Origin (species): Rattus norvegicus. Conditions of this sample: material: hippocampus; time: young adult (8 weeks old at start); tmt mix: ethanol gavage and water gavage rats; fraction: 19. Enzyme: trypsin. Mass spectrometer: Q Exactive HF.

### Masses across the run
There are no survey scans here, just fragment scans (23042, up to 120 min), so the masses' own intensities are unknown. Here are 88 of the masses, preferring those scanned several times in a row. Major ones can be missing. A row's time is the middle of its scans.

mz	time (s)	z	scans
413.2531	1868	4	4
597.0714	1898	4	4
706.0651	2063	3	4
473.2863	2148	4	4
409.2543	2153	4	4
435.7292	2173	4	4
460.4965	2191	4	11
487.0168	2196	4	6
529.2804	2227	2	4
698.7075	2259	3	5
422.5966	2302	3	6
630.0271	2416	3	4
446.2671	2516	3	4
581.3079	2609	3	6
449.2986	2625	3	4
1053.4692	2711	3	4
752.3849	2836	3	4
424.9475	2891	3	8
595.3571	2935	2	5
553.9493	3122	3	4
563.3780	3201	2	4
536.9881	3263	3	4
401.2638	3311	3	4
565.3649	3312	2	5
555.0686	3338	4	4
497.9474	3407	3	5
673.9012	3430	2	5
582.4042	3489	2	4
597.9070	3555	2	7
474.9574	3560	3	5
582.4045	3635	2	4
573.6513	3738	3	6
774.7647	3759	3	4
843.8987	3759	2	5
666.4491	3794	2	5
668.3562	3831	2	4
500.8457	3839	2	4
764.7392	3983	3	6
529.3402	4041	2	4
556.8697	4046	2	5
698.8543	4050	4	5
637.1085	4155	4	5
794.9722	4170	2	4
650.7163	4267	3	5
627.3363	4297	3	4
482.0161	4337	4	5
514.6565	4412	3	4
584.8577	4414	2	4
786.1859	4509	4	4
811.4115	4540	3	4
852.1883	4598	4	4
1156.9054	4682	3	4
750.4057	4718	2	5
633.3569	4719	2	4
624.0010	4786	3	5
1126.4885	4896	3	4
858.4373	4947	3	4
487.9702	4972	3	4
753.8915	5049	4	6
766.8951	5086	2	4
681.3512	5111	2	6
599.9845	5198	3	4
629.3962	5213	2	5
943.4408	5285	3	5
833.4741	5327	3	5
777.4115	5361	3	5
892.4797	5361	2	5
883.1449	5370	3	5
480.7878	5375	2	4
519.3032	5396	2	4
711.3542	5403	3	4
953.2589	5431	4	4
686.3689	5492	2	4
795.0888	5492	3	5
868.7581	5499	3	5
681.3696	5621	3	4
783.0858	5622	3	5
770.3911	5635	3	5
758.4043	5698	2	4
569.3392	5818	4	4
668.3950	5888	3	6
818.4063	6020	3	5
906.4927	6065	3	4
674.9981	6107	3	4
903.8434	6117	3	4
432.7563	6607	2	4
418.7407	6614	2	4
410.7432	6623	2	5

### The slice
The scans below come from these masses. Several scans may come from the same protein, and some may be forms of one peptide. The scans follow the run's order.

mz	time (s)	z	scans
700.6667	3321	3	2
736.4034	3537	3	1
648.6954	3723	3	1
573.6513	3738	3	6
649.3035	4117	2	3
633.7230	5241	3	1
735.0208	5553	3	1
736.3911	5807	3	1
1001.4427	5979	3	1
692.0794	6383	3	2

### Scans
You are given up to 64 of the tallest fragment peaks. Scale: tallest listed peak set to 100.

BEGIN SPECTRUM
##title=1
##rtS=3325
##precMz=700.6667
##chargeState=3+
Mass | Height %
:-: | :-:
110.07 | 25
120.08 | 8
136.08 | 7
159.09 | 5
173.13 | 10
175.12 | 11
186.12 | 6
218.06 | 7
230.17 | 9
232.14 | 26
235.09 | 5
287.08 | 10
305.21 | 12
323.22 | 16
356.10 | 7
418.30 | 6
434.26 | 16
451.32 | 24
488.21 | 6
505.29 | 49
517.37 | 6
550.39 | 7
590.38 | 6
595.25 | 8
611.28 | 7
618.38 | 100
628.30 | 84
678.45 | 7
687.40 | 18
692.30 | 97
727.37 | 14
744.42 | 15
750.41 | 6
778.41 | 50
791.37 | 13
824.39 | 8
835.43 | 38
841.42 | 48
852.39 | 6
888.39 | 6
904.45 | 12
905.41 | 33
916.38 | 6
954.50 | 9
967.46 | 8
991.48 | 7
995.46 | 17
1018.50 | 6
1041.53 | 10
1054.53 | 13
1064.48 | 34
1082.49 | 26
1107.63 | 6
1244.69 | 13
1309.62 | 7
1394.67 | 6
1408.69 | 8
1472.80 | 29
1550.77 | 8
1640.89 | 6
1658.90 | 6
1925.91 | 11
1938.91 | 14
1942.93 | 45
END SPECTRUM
Proposed sequence: [TMTpro]-EALC[Carbamidomethyl]GC[Carbamidomethyl]SINVPTM[Oxidation]DGR (confidence 99%)
Assigned peaks: 175.12 [y1], 218.06 [C[Carbamidomethyl]G internal], 232.14 [y2], 305.21 [cleaved tag], 434.26 [b1], 505.29 [b2], 590.38 [a3], 595.25 [y5], 618.38 [b3], 628.30 [y6-CH4SO], 692.30 [y6], 727.37 [y7-CH4SO], 750.41 [a4], 778.41 [b4], 791.37 [y7], 835.43 [b5], 841.42 [y8-CH4SO], 888.39 [y8-NH3], 905.41 [y8], 954.50 [y9-CH4SO], 967.46 [a6], 995.46 [b6], 1018.50 [y9], 1041.53 [y10-CH4SO], 1064.48 [b7-H2O], 1082.49 [b7], 1309.62 [b9], 1408.69 [b10]

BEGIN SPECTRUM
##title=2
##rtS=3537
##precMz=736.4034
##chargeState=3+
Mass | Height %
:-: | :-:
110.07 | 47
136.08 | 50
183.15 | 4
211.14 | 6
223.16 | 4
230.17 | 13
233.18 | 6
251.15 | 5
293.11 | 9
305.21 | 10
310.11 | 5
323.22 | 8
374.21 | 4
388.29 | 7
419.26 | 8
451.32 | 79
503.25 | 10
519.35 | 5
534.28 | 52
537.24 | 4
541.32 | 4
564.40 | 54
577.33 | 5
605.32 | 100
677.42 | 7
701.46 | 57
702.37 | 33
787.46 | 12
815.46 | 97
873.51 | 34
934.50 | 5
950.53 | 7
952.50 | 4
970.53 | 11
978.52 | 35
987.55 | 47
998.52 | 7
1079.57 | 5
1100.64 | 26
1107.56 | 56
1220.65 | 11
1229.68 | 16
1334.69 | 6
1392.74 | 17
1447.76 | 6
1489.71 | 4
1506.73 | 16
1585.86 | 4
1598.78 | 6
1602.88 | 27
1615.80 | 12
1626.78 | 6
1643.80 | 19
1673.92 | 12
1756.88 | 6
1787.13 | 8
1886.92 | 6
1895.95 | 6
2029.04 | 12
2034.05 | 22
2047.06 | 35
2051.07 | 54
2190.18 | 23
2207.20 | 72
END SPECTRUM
Proposed sequence: [TMTpro]-NDAPLYEINGDHLK[TMTpro] (confidence 99%)
Assigned peaks: 110.07 [immonium H], 136.08 [immonium Y], 183.15 [PL-CO internal], 211.14 [PL internal], 223.16 [HL-CO internal], 251.15 [HL internal], 293.11 [YE internal], 305.21 [cleaved tag], 310.11 [GDH internal], 374.21 [PLY internal], 419.26 [b1], 451.32 [y1], 503.25 [PLYE internal], 534.28 [b2], 564.40 [y2], 577.33 [a3], 605.32 [b3], 701.46 [y3], 702.37 [b4], 787.46 [a5], 815.46 [b5], 873.51 [y5], 950.53 [a6], 970.53 [y6-NH3], 978.52 [b6], 987.55 [y6], 1079.57 [a7], 1100.64 [y7], 1107.56 [b7], 1220.65 [b8], 1229.68 [y8], 1334.69 [b9], 1392.74 [y9], 1489.71 [b11-NH3], 1506.73 [b11], 1585.86 [y11-NH3], 1602.88 [y11], 1615.80 [a12], 1626.78 [b12-NH3], 1643.80 [b12], 1673.92 [y12], 1756.88 [b13], 2207.20 [precursor]

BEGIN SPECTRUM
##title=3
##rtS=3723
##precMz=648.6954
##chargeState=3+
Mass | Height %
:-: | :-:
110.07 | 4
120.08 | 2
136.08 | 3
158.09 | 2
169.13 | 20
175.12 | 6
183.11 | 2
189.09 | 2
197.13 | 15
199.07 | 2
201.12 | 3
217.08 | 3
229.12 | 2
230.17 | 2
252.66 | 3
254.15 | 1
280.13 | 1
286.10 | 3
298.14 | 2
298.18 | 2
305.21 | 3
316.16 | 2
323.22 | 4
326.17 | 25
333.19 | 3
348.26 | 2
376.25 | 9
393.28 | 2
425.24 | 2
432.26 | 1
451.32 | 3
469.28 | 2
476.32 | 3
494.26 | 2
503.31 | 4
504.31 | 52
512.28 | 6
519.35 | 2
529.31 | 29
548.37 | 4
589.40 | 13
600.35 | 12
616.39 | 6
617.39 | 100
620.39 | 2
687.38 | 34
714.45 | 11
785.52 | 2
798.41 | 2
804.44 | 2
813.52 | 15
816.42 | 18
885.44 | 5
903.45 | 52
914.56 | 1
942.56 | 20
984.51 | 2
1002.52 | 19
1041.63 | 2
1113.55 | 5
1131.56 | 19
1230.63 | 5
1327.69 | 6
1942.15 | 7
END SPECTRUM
Proposed sequence: [TMTpro]-AQIPVEVSESAPVGTR (confidence 99%)
Assigned peaks: 158.09 [y1-NH3], 169.13 [PV-CO internal], 175.12 [y1], 189.09 [SE-CO internal], 197.13 [PV internal], 199.07 [SE-H2O internal], 201.12 [VE-CO internal], 217.08 [SE internal], 229.12 [VE internal], 254.15 [PVG internal], 305.21 [cleaved tag], 316.16 [y3-NH3], 326.17 [PVE internal], 333.19 [y3], 348.26 [a1], 376.25 [b1], 425.24 [PVEV internal], 432.26 [y4], 476.32 [a2], 504.31 [b2], 512.28 [y5-NH3], 529.31 [y5], 589.40 [a3], 600.35 [y6], 617.39 [b3], 687.38 [y7], 714.45 [b4], 785.52 [a5], 798.41 [y8-H2O], 813.52 [b5], 816.42 [y8], 885.44 [y9-H2O], 903.45 [y9], 914.56 [a6], 942.56 [b6], 984.51 [y10-H2O], 1002.52 [y10], 1041.63 [b7], 1113.55 [y11-H2O], 1131.56 [y11], 1230.63 [y12], 1327.69 [y13]

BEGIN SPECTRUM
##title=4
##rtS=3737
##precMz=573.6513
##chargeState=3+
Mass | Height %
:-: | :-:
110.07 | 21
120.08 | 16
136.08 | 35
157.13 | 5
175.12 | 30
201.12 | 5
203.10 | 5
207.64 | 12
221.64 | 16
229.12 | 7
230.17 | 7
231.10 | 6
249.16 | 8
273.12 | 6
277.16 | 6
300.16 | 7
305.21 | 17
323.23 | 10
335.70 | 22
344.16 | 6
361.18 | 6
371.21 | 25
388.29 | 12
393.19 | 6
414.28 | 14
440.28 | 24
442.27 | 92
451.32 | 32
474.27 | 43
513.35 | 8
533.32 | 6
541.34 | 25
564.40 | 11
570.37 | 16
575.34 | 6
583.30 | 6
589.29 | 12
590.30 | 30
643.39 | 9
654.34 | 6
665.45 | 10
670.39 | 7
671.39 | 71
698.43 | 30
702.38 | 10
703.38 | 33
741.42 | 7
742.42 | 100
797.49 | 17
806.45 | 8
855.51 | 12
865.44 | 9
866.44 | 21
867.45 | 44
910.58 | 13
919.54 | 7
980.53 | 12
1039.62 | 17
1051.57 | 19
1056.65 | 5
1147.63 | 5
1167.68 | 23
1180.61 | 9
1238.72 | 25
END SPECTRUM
Proposed sequence: [TMTpro]-HVEAIYIDIADR (confidence 99%)
Assigned peaks: 110.07 [immonium H], 136.08 [immonium Y], 175.12 [y1], 221.64 [b1^2], 273.12 [y2-NH3], 300.16 [VEA internal], 305.21 [cleaved tag], 335.70 [b3^2], 344.16 [y3-NH3], 361.18 [y3], 371.21 [b4^2], 414.28 [a1], 442.27 [b1], 474.27 [y4], 513.35 [a2], 541.34 [b2], 589.29 [y5], 670.39 [b3], 702.38 [y6], 741.42 [b4], 865.44 [y7]

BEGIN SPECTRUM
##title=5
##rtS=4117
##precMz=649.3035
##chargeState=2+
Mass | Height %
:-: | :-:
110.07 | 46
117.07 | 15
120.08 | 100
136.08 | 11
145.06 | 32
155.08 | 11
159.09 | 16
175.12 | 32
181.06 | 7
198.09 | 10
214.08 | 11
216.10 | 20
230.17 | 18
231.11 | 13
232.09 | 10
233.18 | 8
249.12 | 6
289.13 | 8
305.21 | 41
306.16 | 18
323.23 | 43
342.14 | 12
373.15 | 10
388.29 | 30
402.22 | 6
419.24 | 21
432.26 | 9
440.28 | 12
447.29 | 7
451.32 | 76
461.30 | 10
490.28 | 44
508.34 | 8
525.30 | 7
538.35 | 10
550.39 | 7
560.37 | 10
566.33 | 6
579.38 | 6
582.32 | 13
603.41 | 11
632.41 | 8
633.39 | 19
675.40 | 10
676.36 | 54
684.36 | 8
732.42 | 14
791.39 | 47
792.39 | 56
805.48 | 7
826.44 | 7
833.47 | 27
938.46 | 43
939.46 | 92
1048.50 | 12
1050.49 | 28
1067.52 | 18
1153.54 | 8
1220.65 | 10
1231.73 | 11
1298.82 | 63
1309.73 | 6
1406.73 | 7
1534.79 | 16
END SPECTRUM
Proposed sequence: SGSQFDWALMR (confidence 99%)
Assigned peaks: 117.07 [a2], 120.08 [immonium F], 145.06 [b2], 159.09 [immonium W], 175.12 [y1], 214.08 [b3-H2O], 232.09 [b3], 289.13 [y2-NH3], 306.16 [y2], 342.14 [b4-H2O], 373.15 [DWA internal], 402.22 [y3-NH3], 419.24 [y3], 490.28 [y4], 676.36 [y5], 791.39 [y6], 938.46 [y7], 1048.50 [y8-H2O], 1153.54 [y9]

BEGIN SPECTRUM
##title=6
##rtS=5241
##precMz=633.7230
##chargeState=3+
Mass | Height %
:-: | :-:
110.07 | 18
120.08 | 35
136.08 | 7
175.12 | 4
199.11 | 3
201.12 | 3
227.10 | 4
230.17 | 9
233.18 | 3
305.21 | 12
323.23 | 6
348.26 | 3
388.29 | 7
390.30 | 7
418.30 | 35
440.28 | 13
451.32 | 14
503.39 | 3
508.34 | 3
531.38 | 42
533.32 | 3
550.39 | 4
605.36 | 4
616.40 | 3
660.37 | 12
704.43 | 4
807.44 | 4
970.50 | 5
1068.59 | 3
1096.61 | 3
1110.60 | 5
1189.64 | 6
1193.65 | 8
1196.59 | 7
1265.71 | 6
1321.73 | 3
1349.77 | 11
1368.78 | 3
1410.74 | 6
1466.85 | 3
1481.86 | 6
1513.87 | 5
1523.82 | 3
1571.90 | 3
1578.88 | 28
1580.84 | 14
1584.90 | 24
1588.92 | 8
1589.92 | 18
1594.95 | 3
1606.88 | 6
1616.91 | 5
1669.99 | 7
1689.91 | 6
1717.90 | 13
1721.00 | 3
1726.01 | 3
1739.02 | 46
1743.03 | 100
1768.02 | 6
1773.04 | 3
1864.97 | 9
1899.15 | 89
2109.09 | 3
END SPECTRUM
Proposed sequence: unidentified

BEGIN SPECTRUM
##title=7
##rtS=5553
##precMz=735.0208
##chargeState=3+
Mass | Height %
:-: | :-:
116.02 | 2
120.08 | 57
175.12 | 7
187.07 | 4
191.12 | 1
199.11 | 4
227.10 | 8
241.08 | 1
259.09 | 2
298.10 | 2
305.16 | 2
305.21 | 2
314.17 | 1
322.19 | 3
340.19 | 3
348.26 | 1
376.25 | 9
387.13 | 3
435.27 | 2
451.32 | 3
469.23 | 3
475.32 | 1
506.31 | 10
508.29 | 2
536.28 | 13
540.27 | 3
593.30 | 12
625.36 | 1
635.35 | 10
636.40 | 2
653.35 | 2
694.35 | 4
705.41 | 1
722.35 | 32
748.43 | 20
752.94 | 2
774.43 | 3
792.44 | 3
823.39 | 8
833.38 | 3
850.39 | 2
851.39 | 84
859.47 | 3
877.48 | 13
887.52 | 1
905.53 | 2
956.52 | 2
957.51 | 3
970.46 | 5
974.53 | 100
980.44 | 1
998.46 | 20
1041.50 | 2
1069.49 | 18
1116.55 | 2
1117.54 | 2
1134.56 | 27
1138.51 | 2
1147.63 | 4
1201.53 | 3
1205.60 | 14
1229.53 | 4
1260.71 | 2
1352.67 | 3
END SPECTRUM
Proposed sequence: [TMTpro]-AC[Carbamidomethyl]GEEFAC[Carbamidomethyl]PELEALFR (confidence 99%)
Assigned peaks: 120.08 [immonium F], 175.12 [y1], 187.07 [GE internal], 199.11 [PE-CO internal], 227.10 [PE internal], 241.08 [EE-H2O internal], 259.09 [EE internal], 305.16 [y2-NH3], 305.21 [cleaved tag], 314.17 [LEA internal], 322.19 [y2], 340.19 [PEL internal], 348.26 [a1], 376.25 [b1], 387.13 [C[Carbamidomethyl]PE internal], 435.27 [y3], 469.23 [PELE internal], 506.31 [y4], 508.29 [a2], 536.28 [b2], 540.27 [PELEA internal], 593.30 [b3], 635.35 [y5], 653.35 [PELEAL internal], 694.35 [a4], 722.35 [b4], 748.43 [y6], 823.39 [a5], 833.38 [b5-H2O], 851.39 [b5], 859.47 [y7-H2O], 877.48 [y7], 956.52 [y8-H2O], 957.51 [y8-NH3], 970.46 [a6], 974.53 [y8], 980.44 [b6-H2O], 998.46 [b6], 1041.50 [a7], 1069.49 [b7], 1116.55 [y9-H2O], 1117.54 [y9-NH3], 1134.56 [y9], 1201.53 [a8], 1205.60 [y10], 1229.53 [b8], 1352.67 [y11]

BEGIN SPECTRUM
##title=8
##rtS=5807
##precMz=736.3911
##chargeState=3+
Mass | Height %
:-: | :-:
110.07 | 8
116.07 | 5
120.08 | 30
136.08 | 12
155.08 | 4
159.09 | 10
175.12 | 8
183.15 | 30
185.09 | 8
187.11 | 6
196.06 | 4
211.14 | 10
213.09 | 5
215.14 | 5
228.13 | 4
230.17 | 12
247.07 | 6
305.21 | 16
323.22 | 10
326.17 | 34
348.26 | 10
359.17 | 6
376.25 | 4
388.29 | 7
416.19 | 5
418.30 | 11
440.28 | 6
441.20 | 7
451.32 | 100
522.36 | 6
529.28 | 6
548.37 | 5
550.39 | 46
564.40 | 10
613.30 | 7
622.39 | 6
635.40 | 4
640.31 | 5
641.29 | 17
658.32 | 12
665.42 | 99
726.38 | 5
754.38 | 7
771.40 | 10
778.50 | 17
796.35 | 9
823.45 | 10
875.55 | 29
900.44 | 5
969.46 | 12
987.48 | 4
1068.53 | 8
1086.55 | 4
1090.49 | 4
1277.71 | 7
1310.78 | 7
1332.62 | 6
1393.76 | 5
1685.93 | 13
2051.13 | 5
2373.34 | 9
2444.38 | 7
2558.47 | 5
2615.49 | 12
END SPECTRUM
Proposed sequence: LEGPFNIESVMDPIDVK[TMTpro] (confidence 99%)
Assigned peaks: 120.08 [immonium F], 155.08 [GP internal], 183.15 [PI-CO internal], 185.09 [DP-CO internal], 187.11 [SV internal], 211.14 [PI internal], 213.09 [DP internal], 215.14 [a2], 228.13 [NI internal], 247.07 [MD internal], 305.21 [cleaved tag], 326.17 [DPI internal], 359.17 [PFN internal], 416.19 [GPFN internal], 441.20 [DPID internal], 451.32 [y1], 550.39 [y2], 640.31 [b6-H2O], 641.29 [b6-NH3], 658.32 [b6], 665.42 [y3], 754.38 [b7-NH3], 771.40 [b7], 778.50 [y4], 875.55 [y5], 900.44 [b8], 969.46 [b9-H2O], 987.48 [b9], 1068.53 [b10-H2O], 1086.55 [b10], 1332.62 [b12]

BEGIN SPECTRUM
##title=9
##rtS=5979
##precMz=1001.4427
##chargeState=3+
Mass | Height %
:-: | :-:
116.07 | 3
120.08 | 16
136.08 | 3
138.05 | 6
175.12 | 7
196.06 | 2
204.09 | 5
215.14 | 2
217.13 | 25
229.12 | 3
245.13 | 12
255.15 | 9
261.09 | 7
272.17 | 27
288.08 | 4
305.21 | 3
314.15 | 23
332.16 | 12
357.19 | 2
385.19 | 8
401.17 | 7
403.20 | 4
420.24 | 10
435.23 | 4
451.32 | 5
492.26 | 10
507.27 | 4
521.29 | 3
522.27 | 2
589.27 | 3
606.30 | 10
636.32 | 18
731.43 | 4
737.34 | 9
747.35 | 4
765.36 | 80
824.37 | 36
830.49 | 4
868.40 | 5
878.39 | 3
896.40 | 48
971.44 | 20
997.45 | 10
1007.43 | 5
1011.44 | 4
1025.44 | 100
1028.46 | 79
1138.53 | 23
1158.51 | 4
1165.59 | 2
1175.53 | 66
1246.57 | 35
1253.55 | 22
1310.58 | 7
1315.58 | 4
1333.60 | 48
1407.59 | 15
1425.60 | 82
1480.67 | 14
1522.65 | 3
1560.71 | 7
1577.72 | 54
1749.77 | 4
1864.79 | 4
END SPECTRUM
Proposed sequence: [TMTpro]-DSEEMEIDGDPFSAFGFSMNGYPR (confidence 99%)
Assigned peaks: 120.08 [immonium F], 136.08 [immonium Y], 175.12 [y1], 217.13 [PF-CO internal], 229.12 [ID internal], 245.13 [PF internal], 255.15 [y2-NH3], 261.09 [EM internal], 272.17 [y2], 288.08 [DGD internal], 305.21 [cleaved tag], 314.15 [PFS-H2O internal], 332.16 [PFS internal], 401.17 [IDGD internal], 403.20 [PFSA internal], 420.24 [b1], 435.23 [y3], 492.26 [y4], 507.27 [b2], 589.27 [y5-NH3], 606.30 [y5], 636.32 [b3], 737.34 [y6], 747.35 [b4-H2O], 765.36 [b4], 824.37 [y7], 868.40 [a5], 878.39 [b5-H2O], 896.40 [b5], 971.44 [y8], 997.45 [a6], 1007.43 [b6-H2O], 1011.44 [y9-NH3], 1025.44 [b6], 1028.46 [y9], 1138.53 [b7], 1158.51 [y10-NH3], 1175.53 [y10], 1246.57 [y11], 1253.55 [b8], 1310.58 [b9], 1315.58 [y12-H2O], 1333.60 [y12], 1407.59 [b10-H2O], 1425.60 [b10], 1480.67 [y13], 1522.65 [b11], 1560.71 [y14-NH3], 1577.72 [y14], 1749.77 [y16], 1864.79 [y17]

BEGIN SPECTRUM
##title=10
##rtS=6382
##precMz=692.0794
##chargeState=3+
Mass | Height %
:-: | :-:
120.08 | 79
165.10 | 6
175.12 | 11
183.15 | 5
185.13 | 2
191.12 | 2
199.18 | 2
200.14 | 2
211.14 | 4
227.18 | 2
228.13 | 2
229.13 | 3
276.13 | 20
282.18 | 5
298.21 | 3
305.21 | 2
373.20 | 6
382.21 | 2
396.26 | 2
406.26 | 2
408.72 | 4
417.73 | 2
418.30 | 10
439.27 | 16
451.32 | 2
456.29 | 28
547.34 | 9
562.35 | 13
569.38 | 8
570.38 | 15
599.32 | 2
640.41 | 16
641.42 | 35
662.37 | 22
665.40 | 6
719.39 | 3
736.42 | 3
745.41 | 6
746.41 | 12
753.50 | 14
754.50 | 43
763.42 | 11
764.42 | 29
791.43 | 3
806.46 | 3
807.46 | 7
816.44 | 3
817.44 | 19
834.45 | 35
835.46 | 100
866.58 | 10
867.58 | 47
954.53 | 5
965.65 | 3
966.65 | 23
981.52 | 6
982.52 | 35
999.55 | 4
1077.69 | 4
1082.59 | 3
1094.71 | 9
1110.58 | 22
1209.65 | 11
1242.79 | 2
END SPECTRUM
Proposed sequence: [TMTpro]-LEDTAFQVLLALPLAR (confidence 99%)
Assigned peaks: 120.08 [immonium F], 175.12 [y1], 229.13 [y2-NH3], 282.18 [ALP internal], 298.21 [LLA internal], 305.21 [cleaved tag], 418.30 [b1], 439.27 [y4-NH3], 456.29 [y4], 547.34 [b2], 569.38 [y5], 640.41 [y6], 662.37 [b3], 745.41 [b4-H2O], 753.50 [y7], 763.42 [b4], 806.46 [a5], 816.44 [b5-H2O], 834.45 [b5], 866.58 [y8], 965.65 [y9], 981.52 [b6]

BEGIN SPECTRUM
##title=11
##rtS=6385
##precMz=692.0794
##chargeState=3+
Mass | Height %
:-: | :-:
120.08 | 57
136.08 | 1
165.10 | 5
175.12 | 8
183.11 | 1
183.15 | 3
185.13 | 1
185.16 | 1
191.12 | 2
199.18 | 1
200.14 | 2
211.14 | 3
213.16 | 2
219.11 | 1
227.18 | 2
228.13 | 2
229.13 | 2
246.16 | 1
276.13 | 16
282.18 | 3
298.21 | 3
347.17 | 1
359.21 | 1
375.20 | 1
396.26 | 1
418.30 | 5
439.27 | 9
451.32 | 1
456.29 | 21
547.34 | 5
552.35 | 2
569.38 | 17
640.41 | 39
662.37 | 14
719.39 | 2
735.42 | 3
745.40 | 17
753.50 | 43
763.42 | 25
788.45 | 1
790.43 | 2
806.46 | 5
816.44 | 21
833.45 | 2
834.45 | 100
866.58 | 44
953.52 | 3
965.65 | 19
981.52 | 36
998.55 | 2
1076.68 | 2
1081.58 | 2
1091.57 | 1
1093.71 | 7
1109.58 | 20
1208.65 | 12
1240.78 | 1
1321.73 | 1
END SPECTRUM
The same precursor as scan 10 and at about the same time. Shared peaks include that scan's b6, y1, y4, y5, y6, y7, y8 and y9.
Proposed sequence: [TMTpro]-LEDTAFQVLLALPLAR (confidence 99%)
Assigned peaks: 120.08 [immonium F], 175.12 [y1], 183.15 [LP-CO internal], 185.13 [LA internal], 185.16 [VL-CO internal], 191.12 [AF-CO internal], 199.18 [LL-CO internal], 200.14 [QV-CO internal], 211.14 [LP internal], 213.16 [VL internal], 219.11 [AF internal], 227.18 [LL internal], 228.13 [QV internal], 229.13 [y2-NH3], 246.16 [y2], 276.13 [FQ internal], 282.18 [ALP internal], 298.21 [LLA internal], 347.17 [AFQ internal], 375.20 [FQV internal], 418.30 [b1], 439.27 [y4-NH3], 456.29 [y4], 547.34 [b2], 552.35 [y5-NH3], 569.38 [y5], 640.41 [y6], 662.37 [b3], 735.42 [a4], 745.40 [b4-H2O], 753.50 [y7], 763.42 [b4], 806.46 [a5], 816.44 [b5-H2O], 834.45 [b5], 866.58 [y8], 953.52 [a6], 965.65 [y9], 981.52 [b6], 1076.68 [y10-NH3], 1081.58 [a7], 1091.57 [b7-H2O], 1093.71 [y10], 1109.58 [b7], 1208.65 [b8], 1240.78 [y11], 1321.73 [b9]

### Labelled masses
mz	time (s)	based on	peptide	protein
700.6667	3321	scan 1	[TMTpro]-EALC[Carbamidomethyl]GC[Carbamidomethyl]SINVPTM[Oxidation]DGR	Dnajb4
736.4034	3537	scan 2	[TMTpro]-NDAPLYEINGDHLK[TMTpro]	Gpc4
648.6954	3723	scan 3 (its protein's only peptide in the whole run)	[TMTpro]-AQIPVEVSESAPVGTR	Pcdh8 (rests on one peptide)
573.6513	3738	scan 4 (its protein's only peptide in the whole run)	[TMTpro]-HVEAIYIDIADR	Pitpna (rests on one peptide)
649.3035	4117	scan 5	SGSQFDWALMR	Lrpprc
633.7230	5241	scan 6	unknown	-
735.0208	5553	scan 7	[TMTpro]-AC[Carbamidomethyl]GEEFAC[Carbamidomethyl]PELEALFR	Adcy1
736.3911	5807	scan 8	LEGPFNIESVMDPIDVK[TMTpro]	Gpc4
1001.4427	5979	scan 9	[TMTpro]-DSEEMEIDGDPFSAFGFSMNGYPR	Dnajb4
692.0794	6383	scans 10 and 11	[TMTpro]-LEDTAFQVLLALPLAR	Lrpprc

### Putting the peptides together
- Scans 1 and 9: 2 peptides of DnaJ (Hsp40) homolog, subfamily B, member 4 (Dnajb4, A0A9K3Y755). These scans cover residues 121-144 and 260-275 of its 337 residues.
- Scans 2 and 8: 2 peptides of Glypican 4 (Gpc4, Q642B0). These scans cover residues 45-58 and 302-318 of its 557 residues.
- Scans 5, 10 and 11: 2 peptides of Leucine-rich PPR motif-containing protein, mitochondrial (Lrpprc, Q5SGE0). These scans cover residues 78-88 and 349-364 of its 1392 residues.